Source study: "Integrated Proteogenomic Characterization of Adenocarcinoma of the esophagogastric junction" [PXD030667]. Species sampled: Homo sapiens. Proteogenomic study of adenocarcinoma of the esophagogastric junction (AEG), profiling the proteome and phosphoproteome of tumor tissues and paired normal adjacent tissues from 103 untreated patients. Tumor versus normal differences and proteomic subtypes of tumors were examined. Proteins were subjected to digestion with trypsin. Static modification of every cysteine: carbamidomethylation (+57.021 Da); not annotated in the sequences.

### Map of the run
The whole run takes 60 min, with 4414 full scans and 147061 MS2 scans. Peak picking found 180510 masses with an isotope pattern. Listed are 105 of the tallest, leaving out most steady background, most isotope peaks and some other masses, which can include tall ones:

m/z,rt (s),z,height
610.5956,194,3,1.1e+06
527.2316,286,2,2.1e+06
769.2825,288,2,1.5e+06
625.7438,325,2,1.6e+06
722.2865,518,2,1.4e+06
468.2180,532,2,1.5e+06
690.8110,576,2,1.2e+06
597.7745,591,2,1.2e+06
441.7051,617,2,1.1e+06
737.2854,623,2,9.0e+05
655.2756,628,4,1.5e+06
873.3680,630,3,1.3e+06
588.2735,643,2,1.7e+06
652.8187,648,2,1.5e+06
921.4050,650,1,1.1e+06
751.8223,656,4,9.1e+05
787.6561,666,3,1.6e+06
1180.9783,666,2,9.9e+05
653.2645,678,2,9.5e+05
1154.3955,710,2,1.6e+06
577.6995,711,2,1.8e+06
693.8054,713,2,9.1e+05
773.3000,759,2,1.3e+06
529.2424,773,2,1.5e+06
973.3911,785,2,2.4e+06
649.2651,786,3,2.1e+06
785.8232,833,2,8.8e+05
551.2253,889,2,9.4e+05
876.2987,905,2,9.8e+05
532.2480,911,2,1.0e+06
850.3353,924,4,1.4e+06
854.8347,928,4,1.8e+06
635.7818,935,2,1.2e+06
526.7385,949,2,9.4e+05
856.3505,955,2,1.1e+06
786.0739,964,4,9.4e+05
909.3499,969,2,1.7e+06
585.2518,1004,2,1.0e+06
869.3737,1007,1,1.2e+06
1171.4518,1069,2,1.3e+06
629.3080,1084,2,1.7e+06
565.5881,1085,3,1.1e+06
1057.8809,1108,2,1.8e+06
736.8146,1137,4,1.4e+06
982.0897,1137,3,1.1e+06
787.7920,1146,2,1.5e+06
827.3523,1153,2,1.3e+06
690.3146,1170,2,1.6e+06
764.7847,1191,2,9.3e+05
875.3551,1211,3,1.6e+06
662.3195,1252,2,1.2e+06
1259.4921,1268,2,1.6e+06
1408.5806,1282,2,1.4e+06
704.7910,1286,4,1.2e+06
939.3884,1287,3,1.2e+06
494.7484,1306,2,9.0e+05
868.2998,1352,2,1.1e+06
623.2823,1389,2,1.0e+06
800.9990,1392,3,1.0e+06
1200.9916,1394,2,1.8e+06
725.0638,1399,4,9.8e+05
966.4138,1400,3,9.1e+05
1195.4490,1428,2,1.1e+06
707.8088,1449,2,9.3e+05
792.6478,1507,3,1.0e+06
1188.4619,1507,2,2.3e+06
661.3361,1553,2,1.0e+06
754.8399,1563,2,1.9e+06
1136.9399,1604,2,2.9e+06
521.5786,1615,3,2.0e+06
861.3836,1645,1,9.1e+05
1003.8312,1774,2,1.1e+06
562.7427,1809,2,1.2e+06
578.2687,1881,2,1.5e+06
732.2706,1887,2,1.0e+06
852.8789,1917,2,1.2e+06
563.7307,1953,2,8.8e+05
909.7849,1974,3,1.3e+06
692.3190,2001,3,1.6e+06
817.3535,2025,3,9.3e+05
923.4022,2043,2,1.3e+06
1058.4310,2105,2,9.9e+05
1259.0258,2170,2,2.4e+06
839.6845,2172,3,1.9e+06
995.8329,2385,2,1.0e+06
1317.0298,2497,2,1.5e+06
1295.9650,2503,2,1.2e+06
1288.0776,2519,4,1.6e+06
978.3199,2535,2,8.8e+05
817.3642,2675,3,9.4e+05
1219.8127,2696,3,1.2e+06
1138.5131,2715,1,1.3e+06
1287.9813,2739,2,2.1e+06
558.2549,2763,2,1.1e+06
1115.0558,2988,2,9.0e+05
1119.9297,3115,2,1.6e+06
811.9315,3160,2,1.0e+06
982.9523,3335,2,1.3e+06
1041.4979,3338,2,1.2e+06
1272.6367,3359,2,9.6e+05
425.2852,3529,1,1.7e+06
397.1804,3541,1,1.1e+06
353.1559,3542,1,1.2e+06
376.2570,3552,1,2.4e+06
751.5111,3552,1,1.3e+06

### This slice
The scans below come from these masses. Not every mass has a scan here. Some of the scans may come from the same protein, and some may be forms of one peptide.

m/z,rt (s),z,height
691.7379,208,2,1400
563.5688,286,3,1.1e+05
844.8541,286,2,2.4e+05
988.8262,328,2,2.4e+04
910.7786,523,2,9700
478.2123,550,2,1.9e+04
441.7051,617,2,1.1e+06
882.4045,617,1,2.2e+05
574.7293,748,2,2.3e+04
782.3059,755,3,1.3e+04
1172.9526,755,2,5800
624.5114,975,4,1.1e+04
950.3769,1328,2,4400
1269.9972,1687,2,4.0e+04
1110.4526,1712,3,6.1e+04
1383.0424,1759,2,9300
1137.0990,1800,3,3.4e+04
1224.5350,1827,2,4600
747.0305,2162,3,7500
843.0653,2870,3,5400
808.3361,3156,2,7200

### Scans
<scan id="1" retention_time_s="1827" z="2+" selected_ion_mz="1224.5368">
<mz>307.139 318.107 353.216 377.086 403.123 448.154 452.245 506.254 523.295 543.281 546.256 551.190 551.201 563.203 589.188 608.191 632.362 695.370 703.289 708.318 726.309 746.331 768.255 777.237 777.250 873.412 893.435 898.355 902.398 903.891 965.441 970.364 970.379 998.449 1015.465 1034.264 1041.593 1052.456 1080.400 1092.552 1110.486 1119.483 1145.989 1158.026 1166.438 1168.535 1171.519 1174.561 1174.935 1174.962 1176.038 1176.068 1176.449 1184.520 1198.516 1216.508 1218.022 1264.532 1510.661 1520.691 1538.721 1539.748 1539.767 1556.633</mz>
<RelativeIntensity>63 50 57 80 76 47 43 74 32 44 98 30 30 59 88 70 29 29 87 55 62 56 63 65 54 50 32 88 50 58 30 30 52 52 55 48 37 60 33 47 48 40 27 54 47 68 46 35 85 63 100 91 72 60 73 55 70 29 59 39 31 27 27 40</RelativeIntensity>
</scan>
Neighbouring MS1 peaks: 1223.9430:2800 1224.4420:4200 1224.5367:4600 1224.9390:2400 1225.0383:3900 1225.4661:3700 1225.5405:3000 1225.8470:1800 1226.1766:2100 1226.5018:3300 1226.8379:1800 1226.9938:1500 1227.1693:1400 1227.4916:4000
Candidates: {"KTPSESNSPSSSS[+79.9663]LSALSDSANSK": "less likely", "KTPSESNSPSS[+79.9663]SSLSALSDSANSK": "less likely", "KTPSESNS[+79.9663]PSSSSLSALSDSANSK": "less likely", "KTPSESNSPSSS[+79.9663]SLSALSDSANSK": "less likely"}
Localization is not certain.
Annotation, assuming the first:
mz,ion
506.254,y5
543.281,b5
708.318,y7
726.309,b14-H2O++
998.449,b10-NH3
1015.465,b10
1052.456,y21-H2O++
1092.552,y11
1171.519,b12-H2O
1556.633,b15

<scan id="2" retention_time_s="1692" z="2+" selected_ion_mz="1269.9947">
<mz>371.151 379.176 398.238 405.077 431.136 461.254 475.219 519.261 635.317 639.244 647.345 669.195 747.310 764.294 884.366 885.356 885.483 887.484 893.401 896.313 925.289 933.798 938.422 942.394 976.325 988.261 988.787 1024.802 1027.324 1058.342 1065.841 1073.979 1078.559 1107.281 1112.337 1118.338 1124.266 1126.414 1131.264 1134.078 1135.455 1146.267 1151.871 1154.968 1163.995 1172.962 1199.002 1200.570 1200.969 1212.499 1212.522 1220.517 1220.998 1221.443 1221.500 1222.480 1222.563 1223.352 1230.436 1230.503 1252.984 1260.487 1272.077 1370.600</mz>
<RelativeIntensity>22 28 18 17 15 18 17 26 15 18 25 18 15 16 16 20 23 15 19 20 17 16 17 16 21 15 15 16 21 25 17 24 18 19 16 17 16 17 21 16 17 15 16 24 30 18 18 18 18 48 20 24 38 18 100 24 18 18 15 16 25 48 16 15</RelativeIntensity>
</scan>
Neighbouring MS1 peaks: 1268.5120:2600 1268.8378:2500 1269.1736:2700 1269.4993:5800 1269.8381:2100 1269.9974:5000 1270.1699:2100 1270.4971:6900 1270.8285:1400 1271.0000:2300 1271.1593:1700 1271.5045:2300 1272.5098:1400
Candidates: no reliable match

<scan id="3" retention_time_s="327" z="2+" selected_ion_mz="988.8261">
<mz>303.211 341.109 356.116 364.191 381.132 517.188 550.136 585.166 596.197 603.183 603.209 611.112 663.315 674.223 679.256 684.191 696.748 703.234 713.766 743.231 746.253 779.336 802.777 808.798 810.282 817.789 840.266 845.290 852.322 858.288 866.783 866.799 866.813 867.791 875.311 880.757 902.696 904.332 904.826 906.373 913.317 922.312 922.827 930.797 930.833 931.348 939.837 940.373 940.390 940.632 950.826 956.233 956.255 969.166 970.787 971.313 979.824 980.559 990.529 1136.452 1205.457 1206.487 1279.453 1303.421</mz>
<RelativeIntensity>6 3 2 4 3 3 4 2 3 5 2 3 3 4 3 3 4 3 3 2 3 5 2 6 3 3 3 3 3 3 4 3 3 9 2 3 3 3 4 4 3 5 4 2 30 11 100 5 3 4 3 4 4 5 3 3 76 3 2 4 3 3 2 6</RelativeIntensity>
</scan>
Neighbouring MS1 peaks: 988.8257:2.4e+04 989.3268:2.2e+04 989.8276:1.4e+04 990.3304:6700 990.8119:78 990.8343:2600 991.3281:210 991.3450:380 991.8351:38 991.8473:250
Candidates: {"EDENDAS[+79.9663]DDEDDDEKR": "almost certain"}
Annotation:
mz,ion
303.211,y2
585.166,b5-H2O
603.183,b5
674.223,b6
743.231,b7-H3PO4
817.789,y14-H3PO4++
858.288,b8-H3PO4
866.799,y14++
875.311,y15-H3PO4++
906.373,y7
939.837,prec-H3PO4++
956.255,b8
979.824,prec-H2O++
1136.452,y9
1205.457,y10-H3PO4
1303.421,y10

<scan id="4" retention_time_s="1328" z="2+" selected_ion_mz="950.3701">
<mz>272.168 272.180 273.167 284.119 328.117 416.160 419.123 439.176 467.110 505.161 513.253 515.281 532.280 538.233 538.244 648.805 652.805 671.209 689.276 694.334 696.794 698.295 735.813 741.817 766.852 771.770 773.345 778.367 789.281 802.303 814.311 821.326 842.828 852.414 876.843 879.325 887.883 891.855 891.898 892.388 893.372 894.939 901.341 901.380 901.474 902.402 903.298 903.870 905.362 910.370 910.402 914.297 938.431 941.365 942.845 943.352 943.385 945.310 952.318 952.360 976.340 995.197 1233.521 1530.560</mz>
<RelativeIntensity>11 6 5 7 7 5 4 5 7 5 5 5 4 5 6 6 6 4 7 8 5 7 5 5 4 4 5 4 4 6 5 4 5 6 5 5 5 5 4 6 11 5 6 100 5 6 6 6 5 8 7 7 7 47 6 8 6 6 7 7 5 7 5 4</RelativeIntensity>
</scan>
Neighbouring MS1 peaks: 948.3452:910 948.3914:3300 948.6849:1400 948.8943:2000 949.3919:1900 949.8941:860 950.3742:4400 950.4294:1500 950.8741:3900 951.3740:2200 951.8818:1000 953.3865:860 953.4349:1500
Candidates: {"EECSPNMDAGDRVS[+79.9663]PR": "highly likely"}
Annotation:
mz,ion
272.168,y2
419.123,b3
439.176,y3
538.244,y4
648.805,y12-H3PO4++
689.276,y12-NH3++
694.334,y5
821.326,y14++
876.843,y15-H2O++
901.380,prec-H3PO4++
941.365,prec-H2O++
945.310,b8-H2O

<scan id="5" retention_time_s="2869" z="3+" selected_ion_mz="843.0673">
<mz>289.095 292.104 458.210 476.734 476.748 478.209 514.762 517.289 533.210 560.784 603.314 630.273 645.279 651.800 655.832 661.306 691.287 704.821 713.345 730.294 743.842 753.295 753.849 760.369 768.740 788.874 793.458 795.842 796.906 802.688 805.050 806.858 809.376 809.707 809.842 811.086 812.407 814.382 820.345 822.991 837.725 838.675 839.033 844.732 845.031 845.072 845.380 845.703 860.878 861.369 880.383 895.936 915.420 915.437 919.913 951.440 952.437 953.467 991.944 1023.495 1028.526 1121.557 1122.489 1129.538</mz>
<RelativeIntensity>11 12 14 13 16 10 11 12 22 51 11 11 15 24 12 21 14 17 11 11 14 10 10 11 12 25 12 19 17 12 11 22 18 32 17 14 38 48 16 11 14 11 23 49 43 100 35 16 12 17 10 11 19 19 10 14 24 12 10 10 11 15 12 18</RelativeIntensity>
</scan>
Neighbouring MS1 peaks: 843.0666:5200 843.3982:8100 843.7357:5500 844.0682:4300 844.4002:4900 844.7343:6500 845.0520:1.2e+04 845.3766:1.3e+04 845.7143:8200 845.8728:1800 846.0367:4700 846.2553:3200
Candidates: {"RGS[+79.9663]FPLAAAGPSQSPAPPLPEEDR": "highly likely"}
Annotation:
mz,ion
476.734,y8++
560.784,y10++
645.279,y5
651.800,b13-H2O++
743.842,b15-H2O++
760.369,y14++
788.874,y15++
809.376,b7
951.440,b9
1023.495,y9

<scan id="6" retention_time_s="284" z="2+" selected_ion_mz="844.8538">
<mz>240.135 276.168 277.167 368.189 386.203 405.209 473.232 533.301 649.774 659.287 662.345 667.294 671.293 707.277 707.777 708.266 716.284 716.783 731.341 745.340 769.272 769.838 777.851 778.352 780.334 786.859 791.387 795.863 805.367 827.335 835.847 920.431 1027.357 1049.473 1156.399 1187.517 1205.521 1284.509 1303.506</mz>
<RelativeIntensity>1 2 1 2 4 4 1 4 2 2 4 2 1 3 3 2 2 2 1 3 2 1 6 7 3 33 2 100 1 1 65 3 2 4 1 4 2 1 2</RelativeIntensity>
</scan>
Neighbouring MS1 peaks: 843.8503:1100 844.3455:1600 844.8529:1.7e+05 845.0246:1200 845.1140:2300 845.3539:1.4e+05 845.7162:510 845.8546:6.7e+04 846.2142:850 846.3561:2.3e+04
Candidates: {"EKQSS[+79.9663]EEEEKETR": "highly likely", "EKQS[+79.9663]SEEEEKETR": "less likely"}
Localization is not certain.
Annotation, assuming the first:
mz,ion
240.135,b2-H2O
276.168,y2
368.189,b3-H2O
386.203,b3
405.209,y3
473.232,b4
533.301,y4
662.345,y5
667.294,y11-H3PO4++
671.293,b6-H3PO4
707.277,b11++
707.777,y11-NH3++
716.284,y11++
716.783,y11++ isotope
731.341,y12-H3PO4++
769.272,b6
780.334,y12++
791.387,y6
795.863,prec-H3PO4++
835.847,prec-H2O++
920.431,y7
1027.357,b8
1049.473,y8
1156.399,b9
1205.521,y10-H3PO4
1284.509,b10
1303.506,y10

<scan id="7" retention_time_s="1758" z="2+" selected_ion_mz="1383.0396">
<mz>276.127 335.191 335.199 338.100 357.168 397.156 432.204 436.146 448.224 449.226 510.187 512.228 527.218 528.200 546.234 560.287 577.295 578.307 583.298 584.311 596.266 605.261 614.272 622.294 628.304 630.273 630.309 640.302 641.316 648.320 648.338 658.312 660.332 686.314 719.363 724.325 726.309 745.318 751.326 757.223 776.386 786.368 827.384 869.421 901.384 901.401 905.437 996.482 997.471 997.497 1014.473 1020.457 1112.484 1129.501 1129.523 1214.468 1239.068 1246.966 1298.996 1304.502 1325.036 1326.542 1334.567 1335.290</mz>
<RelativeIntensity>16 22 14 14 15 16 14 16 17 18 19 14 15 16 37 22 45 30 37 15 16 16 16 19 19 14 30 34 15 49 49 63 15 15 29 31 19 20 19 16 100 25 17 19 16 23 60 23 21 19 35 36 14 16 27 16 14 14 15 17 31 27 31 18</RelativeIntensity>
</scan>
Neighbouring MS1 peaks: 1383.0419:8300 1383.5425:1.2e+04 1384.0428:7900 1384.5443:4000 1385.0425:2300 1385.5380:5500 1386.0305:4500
Candidates: {"GTGSGGQLQDLDCSS[+79.9663]SDDEGAAQNSTK": "about even", "GTGSGGQLQDLDCSSS[+79.9663]DDEGAAQNSTK": "less likely", "GTGSGGQLQDLDCS[+79.9663]SSDDEGAAQNSTK": "less likely"}
Localization is not certain.
Annotation, assuming the first:
mz,ion
335.191,y3
432.204,y4-NH3
527.218,b7-H2O
528.200,b7-NH3
577.295,y5
630.309,y6-H2O
640.302,b8-H2O
648.338,y6
658.312,b8
719.363,y7
776.386,y8
786.368,b9
901.401,b10
905.437,y9
996.482,b11-H2O
997.471,b11-NH3
1014.473,b11
1020.457,y10
1112.484,b12-NH3
1129.501,b12

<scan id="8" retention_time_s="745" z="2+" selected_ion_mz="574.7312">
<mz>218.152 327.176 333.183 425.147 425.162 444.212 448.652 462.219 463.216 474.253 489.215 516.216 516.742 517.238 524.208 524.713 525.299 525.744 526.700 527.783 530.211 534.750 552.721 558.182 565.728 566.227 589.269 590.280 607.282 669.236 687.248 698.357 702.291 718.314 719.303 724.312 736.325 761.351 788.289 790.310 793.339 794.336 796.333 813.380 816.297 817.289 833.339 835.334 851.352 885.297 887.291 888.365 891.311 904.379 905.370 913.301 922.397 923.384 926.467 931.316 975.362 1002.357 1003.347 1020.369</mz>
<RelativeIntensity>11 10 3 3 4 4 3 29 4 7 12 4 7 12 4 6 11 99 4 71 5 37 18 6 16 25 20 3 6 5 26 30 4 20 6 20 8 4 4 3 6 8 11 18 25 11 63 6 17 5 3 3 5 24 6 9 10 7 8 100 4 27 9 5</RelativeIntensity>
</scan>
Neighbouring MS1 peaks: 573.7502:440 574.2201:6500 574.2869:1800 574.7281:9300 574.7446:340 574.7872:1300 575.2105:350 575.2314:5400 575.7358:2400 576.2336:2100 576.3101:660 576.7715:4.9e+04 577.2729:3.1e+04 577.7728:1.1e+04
Candidates: {"TRS[+79.9663]FDEDAK": "almost certain"}
Annotation:
mz,ion
218.152,y2
327.176,b3-H3PO4
425.162,b3
444.212,y4-H2O
462.219,y4
474.253,b4-H3PO4
524.208,y8++
525.744,prec-H3PO4++
565.728,prec-H2O++
566.227,prec-NH3++
589.269,b5-H3PO4
669.236,b5-H2O
687.248,b5
718.314,b6-H3PO4
724.312,y6
793.339,y7-H3PO4
816.297,b6
833.339,b7-H3PO4
891.311,y7
904.379,b8-H3PO4
913.301,b7-H2O
931.316,b7
1002.357,b8

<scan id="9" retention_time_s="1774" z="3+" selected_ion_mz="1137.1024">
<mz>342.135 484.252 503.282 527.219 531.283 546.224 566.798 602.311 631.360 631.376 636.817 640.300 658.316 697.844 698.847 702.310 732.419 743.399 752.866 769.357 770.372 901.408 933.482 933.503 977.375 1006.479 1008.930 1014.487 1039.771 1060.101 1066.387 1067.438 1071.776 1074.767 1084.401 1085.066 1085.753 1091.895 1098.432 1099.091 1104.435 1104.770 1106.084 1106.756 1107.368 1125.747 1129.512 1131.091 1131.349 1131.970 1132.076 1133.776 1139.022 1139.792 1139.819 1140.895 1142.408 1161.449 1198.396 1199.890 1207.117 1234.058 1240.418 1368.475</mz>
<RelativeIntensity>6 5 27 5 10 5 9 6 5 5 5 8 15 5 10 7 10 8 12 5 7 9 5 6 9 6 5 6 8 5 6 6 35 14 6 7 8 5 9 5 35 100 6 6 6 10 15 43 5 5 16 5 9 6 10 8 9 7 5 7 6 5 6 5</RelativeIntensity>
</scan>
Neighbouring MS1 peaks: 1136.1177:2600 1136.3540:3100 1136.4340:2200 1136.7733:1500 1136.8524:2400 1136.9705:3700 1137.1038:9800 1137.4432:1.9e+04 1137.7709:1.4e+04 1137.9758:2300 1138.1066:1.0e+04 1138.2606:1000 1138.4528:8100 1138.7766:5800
Candidates: {"GTGSGGQLQDLDCS[+79.9663]S[+79.9663]S[+79.9663]DDEGAAQNSTKPSATK": "highly likely"}
Annotation:
mz,ion
342.135,b5-H2O
503.282,y5
527.219,b7-H2O
531.283,y10++
566.798,y11++
602.311,y12++
631.376,y6
640.300,b8-H2O
658.316,b8
732.419,y7
752.866,y15++
769.357,b9-NH3
901.408,b10
933.503,y9
977.375,y18++
1014.487,b11
1084.401,y30+++
1091.895,y20-H3PO4++
1104.435,prec-H3PO4+++
1104.770,prec-H3PO4+++ isotope
1129.512,b12
1131.091,prec-H2O+++
1140.895,y20++
1198.396,y21++

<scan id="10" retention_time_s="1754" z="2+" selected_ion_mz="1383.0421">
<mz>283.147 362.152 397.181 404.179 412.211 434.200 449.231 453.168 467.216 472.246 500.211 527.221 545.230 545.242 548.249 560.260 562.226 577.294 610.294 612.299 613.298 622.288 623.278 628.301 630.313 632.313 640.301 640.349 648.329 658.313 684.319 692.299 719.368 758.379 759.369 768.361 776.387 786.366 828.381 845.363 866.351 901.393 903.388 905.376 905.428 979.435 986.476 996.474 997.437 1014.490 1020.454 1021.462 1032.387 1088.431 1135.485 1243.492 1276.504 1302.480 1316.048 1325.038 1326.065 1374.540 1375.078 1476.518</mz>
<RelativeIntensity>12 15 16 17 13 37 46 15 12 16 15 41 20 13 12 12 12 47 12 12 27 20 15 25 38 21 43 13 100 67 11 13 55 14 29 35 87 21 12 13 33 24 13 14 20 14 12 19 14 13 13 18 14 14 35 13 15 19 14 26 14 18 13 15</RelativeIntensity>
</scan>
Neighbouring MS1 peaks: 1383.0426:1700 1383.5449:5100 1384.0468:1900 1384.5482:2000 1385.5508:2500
Relative to scan 9, the neutral mass is about 644.22 Da lighter. The peaks in common include scan 9's b8, b10 and b11.
Candidates: {"GTGSGGQLQDLDCSSS[+79.9663]DDEGAAQNSTK": "more likely than not", "GTGSGGQLQDLDCS[+79.9663]SSDDEGAAQNSTK": "less likely", "GTGSGGQLQDLDCSS[+79.9663]SDDEGAAQNSTK": "less likely"}
Localization is not certain.
Annotation, assuming the first:
mz,ion
449.231,y4
527.221,b7-H2O
545.230,b7
560.260,y5-NH3
577.294,y5
630.313,y6-H2O
640.301,b8-H2O
648.329,y6
658.313,b8
719.368,y7
758.379,y8-H2O
759.369,y8-NH3
768.361,b9-H2O
776.387,y8
786.366,b9
901.393,b10
905.428,y9
996.474,b11-H2O
1014.490,b11
1020.454,y10
1135.485,y11
1302.480,y12
1374.540,prec-NH3++

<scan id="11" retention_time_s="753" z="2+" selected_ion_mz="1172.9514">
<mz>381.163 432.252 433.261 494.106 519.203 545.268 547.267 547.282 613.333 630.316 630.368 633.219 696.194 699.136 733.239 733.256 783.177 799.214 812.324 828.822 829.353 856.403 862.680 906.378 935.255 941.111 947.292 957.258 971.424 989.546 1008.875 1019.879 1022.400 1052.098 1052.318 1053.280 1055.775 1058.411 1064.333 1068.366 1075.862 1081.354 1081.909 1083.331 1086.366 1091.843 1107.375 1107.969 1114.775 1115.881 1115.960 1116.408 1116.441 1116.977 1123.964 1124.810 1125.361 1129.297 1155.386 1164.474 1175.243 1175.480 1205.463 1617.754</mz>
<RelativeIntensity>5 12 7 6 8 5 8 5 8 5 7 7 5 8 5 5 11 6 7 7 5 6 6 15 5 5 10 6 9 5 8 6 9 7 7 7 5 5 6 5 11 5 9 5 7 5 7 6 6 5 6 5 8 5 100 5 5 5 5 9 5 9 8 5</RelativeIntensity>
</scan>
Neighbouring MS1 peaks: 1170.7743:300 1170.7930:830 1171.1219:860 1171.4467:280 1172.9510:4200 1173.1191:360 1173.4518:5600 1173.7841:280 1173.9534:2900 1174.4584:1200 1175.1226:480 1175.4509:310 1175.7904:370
Candidates: {"LVREDENDAS[+79.9663]DDEDDDEKR": "highly likely"}
Annotation:
mz,ion
432.252,y3
547.282,y4
613.333,b5
856.403,b7
906.378,y7
971.424,b8
1116.408,y18++
1123.964,prec-H3PO4++
1205.463,y10-H3PO4

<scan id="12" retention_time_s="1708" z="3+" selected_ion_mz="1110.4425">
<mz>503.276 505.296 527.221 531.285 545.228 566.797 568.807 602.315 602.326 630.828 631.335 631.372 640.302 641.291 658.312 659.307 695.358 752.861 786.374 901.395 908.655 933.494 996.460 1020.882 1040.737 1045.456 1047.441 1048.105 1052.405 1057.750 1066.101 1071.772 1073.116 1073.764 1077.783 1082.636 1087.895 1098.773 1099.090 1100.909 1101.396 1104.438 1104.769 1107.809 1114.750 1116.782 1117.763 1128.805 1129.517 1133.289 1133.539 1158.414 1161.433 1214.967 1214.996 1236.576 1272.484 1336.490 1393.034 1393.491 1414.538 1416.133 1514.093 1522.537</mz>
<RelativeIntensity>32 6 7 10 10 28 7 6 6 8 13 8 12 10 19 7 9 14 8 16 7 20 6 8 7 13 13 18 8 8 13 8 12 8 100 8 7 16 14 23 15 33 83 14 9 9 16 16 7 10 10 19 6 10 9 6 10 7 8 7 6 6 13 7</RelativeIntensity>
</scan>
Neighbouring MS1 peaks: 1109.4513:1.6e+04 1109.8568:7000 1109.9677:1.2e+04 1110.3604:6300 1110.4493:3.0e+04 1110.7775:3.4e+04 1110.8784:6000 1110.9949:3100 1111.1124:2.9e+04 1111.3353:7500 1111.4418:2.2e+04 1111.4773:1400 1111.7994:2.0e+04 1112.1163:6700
Candidates: {"GTGSGGQLQDLDCS[+79.9663]S[+79.9663]SDDEGAAQNSTKPSATK": "less likely", "GTGSGGQLQDLDCSS[+79.9663]S[+79.9663]DDEGAAQNSTKPSATK": "less likely", "GTGSGGQLQDLDCS[+79.9663]SS[+79.9663]DDEGAAQNSTKPSATK": "less likely"}
Localization is not certain.
Annotation, assuming the first:
mz,ion
503.276,y5
527.221,b7-H2O
531.285,y10++
545.228,b7
566.797,y11++
602.315,y12++
630.828,y13++
631.372,y6
640.302,b8-H2O
641.291,b8-NH3
658.312,b8
695.358,y14++
752.861,y15++
786.374,b9
901.395,b10
933.494,y9
996.460,b11-H2O
1020.882,y19++
1057.750,y30+++
1077.783,prec-H3PO4+++
1100.909,y20++
1104.438,prec-H2O+++
1104.769,prec-NH3+++
1129.517,b12
1158.414,y21++
1214.967,y22++
1272.484,y23++
1336.490,y24++
1393.034,y25++
1514.093,y28++

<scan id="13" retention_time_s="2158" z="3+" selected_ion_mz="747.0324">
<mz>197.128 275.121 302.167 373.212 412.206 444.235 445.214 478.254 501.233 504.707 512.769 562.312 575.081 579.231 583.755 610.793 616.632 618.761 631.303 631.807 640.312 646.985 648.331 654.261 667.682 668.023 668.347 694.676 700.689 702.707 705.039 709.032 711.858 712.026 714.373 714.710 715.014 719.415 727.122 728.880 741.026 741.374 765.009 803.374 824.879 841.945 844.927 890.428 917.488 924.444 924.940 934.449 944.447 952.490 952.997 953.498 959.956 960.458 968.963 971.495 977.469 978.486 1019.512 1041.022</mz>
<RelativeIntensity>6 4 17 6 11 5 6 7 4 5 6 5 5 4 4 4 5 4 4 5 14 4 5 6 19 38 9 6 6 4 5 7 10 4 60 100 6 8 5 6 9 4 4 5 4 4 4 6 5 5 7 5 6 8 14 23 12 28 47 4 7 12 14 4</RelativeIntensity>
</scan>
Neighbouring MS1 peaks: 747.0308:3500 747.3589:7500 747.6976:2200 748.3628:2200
Candidates: {"ASPPITHHS[+79.9663]IVN[+0.9840]GQSSVLSAR": "about even"}
Annotation:
mz,ion
412.206,b8-H2O++
444.235,y9-NH3++
610.793,b11++
711.858,b14-H3PO4++
714.373,prec-H3PO4+++
714.710,prec-H3PO4+++ isotope
719.415,y7
741.026,prec-H2O+++
1019.512,y10
1041.022,y19++

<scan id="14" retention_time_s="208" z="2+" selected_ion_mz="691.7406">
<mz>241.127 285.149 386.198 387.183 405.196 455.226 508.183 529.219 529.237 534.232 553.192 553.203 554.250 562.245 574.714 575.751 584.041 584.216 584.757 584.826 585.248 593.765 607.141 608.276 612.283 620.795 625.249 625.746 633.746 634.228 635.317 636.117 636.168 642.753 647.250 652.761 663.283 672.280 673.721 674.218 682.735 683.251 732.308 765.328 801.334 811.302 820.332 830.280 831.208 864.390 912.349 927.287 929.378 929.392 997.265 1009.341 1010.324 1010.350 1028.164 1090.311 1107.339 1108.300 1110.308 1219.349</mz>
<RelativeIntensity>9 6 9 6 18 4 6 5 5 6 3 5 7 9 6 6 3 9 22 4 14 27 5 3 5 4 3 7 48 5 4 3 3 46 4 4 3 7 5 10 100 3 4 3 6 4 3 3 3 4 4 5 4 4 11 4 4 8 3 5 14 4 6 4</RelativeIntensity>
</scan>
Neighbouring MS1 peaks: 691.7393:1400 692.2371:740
Candidates: {"EKQS[+79.9663]S[+79.9663]EEEEK": "almost certain"}
Annotation:
mz,ion
386.198,b3
387.183,y3-H2O
405.196,y3
455.226,b4-H3PO4
534.232,y4
553.203,b4
642.753,prec-H3PO4++
663.283,y5
682.735,prec-H2O++
732.308,y6-H3PO4
830.280,y6
997.265,y7
1009.341,b8-H3PO4
1090.311,b8-NH3
1107.339,b8
1108.300,y8-NH3
1219.349,b9-NH3

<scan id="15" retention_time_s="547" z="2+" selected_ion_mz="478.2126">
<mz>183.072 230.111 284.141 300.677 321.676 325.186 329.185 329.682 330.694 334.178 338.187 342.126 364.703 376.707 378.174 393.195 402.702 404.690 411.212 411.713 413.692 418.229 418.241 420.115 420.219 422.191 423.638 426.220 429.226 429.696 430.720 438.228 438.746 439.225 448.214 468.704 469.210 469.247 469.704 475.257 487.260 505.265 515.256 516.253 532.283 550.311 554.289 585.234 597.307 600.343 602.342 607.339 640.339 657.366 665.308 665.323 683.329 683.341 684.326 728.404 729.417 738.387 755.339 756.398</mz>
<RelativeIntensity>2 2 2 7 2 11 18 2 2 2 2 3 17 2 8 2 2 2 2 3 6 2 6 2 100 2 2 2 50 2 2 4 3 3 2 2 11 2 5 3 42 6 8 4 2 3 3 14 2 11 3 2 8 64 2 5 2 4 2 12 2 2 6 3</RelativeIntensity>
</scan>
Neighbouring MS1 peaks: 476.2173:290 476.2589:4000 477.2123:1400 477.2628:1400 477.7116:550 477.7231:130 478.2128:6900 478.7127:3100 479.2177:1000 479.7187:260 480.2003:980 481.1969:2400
Candidates: {"EAGIS[+79.9663]KDR": "almost certain"}
Annotation:
mz,ion
230.111,a3
300.677,y5-H3PO4++
329.185,y6-H3PO4++
364.703,y7-H3PO4++
378.174,y6++
404.690,y7-H2O++
413.692,y7++
418.241,y3
429.226,prec-H3PO4++
469.210,prec-H2O++
469.704,prec-NH3++
487.260,y4-H3PO4
585.234,y4
600.343,y5-H3PO4
657.366,y6-H3PO4
683.329,b7-H3PO4
728.404,y7-H3PO4
755.339,y6

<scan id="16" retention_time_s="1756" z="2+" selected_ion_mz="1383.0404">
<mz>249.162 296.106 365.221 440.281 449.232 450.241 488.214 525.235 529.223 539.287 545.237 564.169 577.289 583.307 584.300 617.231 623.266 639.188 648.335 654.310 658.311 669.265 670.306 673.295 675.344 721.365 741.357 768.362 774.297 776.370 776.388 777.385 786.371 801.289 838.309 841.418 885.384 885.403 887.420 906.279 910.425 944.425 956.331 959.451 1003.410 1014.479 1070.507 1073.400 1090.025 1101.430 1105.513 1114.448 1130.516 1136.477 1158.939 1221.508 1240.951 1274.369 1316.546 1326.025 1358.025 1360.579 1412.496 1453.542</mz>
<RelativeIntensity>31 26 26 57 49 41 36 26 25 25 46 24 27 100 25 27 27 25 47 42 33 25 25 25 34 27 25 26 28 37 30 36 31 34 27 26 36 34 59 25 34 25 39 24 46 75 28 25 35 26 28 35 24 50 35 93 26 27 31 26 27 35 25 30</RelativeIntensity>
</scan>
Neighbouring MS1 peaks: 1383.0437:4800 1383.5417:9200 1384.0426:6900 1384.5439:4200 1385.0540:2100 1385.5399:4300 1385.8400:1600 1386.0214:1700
Candidates: {"GTGSGGQLQDLDCSSS[+79.9663]DDEGAAQNSTK": "about even", "GTGSGGQLQDLDCSS[+79.9663]SDDEGAAQNSTK": "less likely", "GTGSGGQLQDLDCS[+79.9663]SSDDEGAAQNSTK": "less likely"}
Localization is not certain.
Annotation, assuming the first:
mz,ion
449.232,y4
545.237,b7
577.289,y5
648.335,y6
658.311,b8
768.362,b9-H2O
776.388,y8
786.371,b9
887.420,y9-H2O
1014.479,b11

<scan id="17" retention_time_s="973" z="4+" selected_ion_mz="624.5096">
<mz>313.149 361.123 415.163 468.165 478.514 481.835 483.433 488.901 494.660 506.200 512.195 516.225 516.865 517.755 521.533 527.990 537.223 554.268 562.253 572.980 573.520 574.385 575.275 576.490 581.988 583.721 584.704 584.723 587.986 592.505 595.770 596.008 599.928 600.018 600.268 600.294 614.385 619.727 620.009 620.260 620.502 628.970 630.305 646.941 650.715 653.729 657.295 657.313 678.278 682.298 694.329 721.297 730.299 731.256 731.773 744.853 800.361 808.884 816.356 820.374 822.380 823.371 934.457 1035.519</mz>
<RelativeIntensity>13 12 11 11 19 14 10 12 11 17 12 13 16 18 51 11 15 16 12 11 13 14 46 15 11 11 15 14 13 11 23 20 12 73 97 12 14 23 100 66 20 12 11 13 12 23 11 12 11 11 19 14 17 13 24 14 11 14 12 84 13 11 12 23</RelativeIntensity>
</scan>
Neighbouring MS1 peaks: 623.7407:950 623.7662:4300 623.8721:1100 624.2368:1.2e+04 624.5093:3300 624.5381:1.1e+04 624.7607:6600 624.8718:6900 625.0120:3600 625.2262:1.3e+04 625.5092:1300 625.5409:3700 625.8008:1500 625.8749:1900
Candidates: {"RDSSS[+79.9663]HEETGASHTLYGHGVCK": "less likely", "RDS[+79.9663]SSHEETGASHTLYGHGVCK": "less likely", "RDSS[+79.9663]SHEETGASHTLYGHGVCK": "less likely", "RDSSSHEET[+79.9663]GASHTLYGHGVCK": "less likely"}
Localization is not certain.
Annotation, assuming the first:
mz,ion
506.200,b9-H3PO4++
517.755,y9++
521.533,b14+++
583.721,b10++
600.018,prec-H3PO4++++
600.268,prec-H3PO4++++ isotope
600.294,y5
620.009,prec-H2O++++
620.260,prec-NH3++++
653.729,b12-H2O++
657.313,y6
678.278,b18+++
682.298,b13-H3PO4++
730.299,b20+++
800.361,y15-NH3++
808.884,y15++
820.374,y7

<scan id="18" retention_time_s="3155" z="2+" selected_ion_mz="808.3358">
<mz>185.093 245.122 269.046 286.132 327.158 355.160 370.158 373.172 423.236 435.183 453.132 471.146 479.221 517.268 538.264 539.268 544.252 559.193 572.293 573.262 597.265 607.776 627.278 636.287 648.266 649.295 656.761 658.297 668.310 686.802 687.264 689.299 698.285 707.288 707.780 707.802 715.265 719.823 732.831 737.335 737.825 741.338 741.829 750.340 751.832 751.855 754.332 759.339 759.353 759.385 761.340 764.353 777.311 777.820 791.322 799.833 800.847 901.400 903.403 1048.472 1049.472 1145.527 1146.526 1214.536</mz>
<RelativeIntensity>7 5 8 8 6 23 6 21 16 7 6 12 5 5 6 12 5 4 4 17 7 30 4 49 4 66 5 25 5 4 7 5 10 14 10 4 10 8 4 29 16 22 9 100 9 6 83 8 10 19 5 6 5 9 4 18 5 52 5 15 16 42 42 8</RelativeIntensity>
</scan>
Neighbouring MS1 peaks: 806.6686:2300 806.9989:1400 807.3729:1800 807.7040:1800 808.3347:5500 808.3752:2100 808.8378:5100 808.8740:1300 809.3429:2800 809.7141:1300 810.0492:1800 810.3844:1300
Candidates: {"TTTS[+79.9663]PFFSEDTFR": "almost certain"}
Annotation:
mz,ion
185.093,b2-H2O
373.172,b4-H3PO4
423.236,y3
453.132,b4-H2O
471.146,b4
538.264,y4
559.193,internal-S[+79.9663]PFF
573.262,y9++
607.776,y10-H3PO4++
649.295,y5-H2O
656.761,y10++
658.297,y11-H3PO4++
698.285,y11-H2O++
707.288,y11++
715.265,b6
754.332,y6
759.353,prec-H3PO4++
764.353,b7-H3PO4
901.400,y7
1048.472,y8
1049.472,y8 isotope
1145.527,y9
1146.526,y9 isotope
1214.536,y10-H3PO4

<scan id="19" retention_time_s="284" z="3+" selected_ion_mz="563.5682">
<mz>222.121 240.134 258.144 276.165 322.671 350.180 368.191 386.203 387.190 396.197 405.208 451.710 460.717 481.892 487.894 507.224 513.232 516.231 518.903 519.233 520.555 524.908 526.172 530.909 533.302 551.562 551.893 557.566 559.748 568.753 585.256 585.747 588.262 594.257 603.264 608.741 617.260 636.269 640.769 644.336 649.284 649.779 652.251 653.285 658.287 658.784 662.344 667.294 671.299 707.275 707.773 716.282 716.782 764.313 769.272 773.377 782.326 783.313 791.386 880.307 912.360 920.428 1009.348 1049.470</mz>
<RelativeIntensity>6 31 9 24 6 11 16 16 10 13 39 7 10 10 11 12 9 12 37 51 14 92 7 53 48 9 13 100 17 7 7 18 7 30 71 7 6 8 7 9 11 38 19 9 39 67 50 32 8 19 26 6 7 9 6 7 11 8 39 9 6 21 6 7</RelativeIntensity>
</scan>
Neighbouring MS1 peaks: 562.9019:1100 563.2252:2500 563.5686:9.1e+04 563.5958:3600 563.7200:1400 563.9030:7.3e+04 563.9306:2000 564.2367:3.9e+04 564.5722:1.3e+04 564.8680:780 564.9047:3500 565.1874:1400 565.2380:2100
Same neutral mass as scan 6, in a different charge state and at about the same time. Recurring here: scan 6's y2, y3, y4, y5, y6, y7, y8 and y11++.
Candidates: {"EKQSS[+79.9663]EEEEKETR": "more likely than not", "EKQS[+79.9663]SEEEEKETR": "less likely"}
Localization is not certain.
Annotation, assuming the first:
mz,ion
240.134,b2-H2O
258.144,b2
276.165,y2
322.671,y5-H2O++
368.191,b3-H2O
386.203,b3
387.190,y6-H2O++
396.197,y6++
405.208,y3
451.710,y7-H2O++
460.717,y7++
516.231,y8-H2O++
520.555,y12+++
530.909,prec-H3PO4+++
533.302,y4
557.566,prec-H2O+++
559.748,y9-H3PO4++
603.264,y10-H3PO4++
608.741,y9++
644.336,y5-H2O
652.251,y10++
658.287,b11-H3PO4++
662.344,y5
667.294,y11-H3PO4++
671.299,b6-H3PO4
707.275,b11++
707.773,y11-NH3++
716.282,y11++
716.782,y11++ isotope
769.272,b6
773.377,y6-H2O
791.386,y6
880.307,b7-H2O
920.428,y7
1009.348,b8-H2O
1049.470,y8

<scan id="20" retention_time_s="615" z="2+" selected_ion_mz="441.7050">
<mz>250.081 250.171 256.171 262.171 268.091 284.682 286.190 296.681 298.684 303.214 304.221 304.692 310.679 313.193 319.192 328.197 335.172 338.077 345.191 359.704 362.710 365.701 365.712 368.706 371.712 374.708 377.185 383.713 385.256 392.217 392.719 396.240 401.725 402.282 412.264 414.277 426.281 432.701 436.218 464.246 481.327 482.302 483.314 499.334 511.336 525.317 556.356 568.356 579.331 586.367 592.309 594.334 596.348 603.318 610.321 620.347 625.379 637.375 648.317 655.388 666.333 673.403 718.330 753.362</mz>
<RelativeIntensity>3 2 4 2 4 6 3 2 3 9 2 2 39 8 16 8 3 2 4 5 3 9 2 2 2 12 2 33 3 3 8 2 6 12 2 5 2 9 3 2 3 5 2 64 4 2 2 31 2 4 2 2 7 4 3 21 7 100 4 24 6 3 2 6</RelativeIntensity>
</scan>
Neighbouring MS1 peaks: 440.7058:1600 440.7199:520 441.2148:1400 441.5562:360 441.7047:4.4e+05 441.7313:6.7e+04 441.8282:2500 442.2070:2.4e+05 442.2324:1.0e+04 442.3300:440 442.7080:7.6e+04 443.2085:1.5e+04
Candidates: {"[+42.0106]-SSS[+79.9663]PVKR": "almost certain"}
Annotation:
mz,ion
250.171,y4++
284.682,y5-H3PO4++
286.190,y2-NH3
303.214,y2
328.197,y6-H3PO4++
377.185,y6++
385.256,y3-NH3
392.719,prec-H3PO4++
402.282,y3
432.701,prec-H2O++
481.327,y4-H2O
499.334,y4
568.356,y5-H3PO4
610.321,b6-H3PO4
648.317,y5-H2O
655.388,y6-H3PO4
666.333,y5
753.362,y6

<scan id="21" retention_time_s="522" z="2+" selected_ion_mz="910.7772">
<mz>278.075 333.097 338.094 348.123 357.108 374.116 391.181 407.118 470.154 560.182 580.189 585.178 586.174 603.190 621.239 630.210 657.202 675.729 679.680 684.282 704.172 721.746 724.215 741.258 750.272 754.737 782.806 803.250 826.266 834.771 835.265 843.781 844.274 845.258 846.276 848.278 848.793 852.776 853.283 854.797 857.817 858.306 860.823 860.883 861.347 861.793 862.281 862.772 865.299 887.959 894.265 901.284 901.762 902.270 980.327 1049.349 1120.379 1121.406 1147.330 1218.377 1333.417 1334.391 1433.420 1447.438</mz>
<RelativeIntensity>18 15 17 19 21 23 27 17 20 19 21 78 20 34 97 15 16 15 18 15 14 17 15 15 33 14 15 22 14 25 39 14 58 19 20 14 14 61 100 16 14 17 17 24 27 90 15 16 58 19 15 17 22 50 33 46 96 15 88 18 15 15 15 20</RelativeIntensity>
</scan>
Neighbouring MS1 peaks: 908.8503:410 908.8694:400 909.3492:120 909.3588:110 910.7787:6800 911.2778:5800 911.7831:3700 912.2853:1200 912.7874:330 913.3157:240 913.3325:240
Relative to scan 3, this peptide measures about 156.10 Da lighter. The peaks in common include scan 3's b5. Shifted by that mass: scan 3's y7 to 750.272 (y6 here), y10 to 1147.330 (y9 here).
Candidates: {"EDENDAS[+79.9663]DDEDDDEK": "almost certain"}
Annotation:
mz,ion
374.116,b3
391.181,y3
470.154,b4-H2O
585.178,b5-H2O
586.174,b5-NH3
603.190,b5
621.239,y5
657.202,b6-NH3
724.215,y12++
750.272,y6
848.278,y7-NH3
861.793,prec-H3PO4++
865.299,y7
901.762,prec-H2O++
902.270,prec-NH3++
980.327,y8
1049.349,y9-H3PO4
1120.379,y10-H3PO4
1147.330,y9
1218.377,y10
1333.417,y11
1447.438,y12

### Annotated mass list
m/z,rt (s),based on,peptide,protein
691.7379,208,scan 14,EKQS[+79.9663]S[+79.9663]EEEEK,SLC39A7
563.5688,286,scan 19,EKQSS[+79.9663]EEEEKETR (site uncertain),SLC39A7
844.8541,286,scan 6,EKQSS[+79.9663]EEEEKETR (site uncertain),SLC39A7
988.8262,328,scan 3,EDENDAS[+79.9663]DDEDDDEKR,PAXBP1
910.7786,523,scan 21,EDENDAS[+79.9663]DDEDDDEK,PAXBP1
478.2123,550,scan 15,EAGIS[+79.9663]KDR,TALDO1
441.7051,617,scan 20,[+42.0106]-SSS[+79.9663]PVKR,TALDO1
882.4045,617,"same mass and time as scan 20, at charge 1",[+42.0106]-SSS[+79.9663]PVKR,TALDO1
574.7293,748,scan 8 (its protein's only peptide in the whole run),TRS[+79.9663]FDEDAK,INO80 (rests on one peptide)
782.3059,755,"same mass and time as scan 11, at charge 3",LVREDENDAS[+79.9663]DDEDDDEKR,PAXBP1
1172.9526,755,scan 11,LVREDENDAS[+79.9663]DDEDDDEKR,PAXBP1
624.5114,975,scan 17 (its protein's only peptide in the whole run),RDSSS[+79.9663]HEETGASHTLYGHGVCK (site uncertain),FOXP2 (rests on one peptide)
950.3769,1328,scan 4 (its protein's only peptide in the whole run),EECSPNMDAGDRVS[+79.9663]PR,RAB20 (rests on one peptide)
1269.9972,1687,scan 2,unknown,-
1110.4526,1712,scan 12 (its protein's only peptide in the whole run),GTGSGGQLQDLDCS[+79.9663]S[+79.9663]SDDEGAAQNSTKPSATK (site uncertain),SRPRA (rests on one peptide)
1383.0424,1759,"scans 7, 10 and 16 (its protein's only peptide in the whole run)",GTGSGGQLQDLDCSSS[+79.9663]DDEGAAQNSTK (site uncertain),SRPRA (rests on one peptide)
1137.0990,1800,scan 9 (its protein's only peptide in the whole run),GTGSGGQLQDLDCS[+79.9663]S[+79.9663]S[+79.9663]DDEGAAQNSTKPSATK,SRPRA (rests on one peptide)
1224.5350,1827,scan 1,KTPSESNSPSSSS[+79.9663]LSALSDSANSK (only a guess),"ZNF827, if the peptide is right"
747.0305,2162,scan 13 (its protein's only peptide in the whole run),ASPPITHHS[+79.9663]IVN[+0.9840]GQSSVLSAR (only a guess),"FOXP2, if the peptide is right (rests on one peptide)"
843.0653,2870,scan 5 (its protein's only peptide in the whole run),RGS[+79.9663]FPLAAAGPSQSPAPPLPEEDR,PLPP6 (rests on one peptide)
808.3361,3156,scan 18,TTTS[+79.9663]PFFSEDTFR,ZNF827

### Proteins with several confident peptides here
- Scans 3, 11 and 21: 3 peptides of PAX3- and PAX7-binding protein 1 (PAXBP1, Q9Y5B6). These scans cover residues 253-271 of its 917 residues.
- Scans 6, 14 and 19: 2 peptides of Zinc transporter SLC39A7 (SLC39A7, Q92504). These scans cover residues 272-284 of its 469 residues.
- Scans 7, 9, 10, 12 and 16: 2 peptides of Signal recognition particle receptor subunit alpha (SRPRA, P08240). These scans cover residues 283-314 of its 638 residues.
- Scans 15 and 20: 2 peptides of Transaldolase (TALDO1, P37837). These scans cover residues 2-8 and 131-138 of its 337 residues.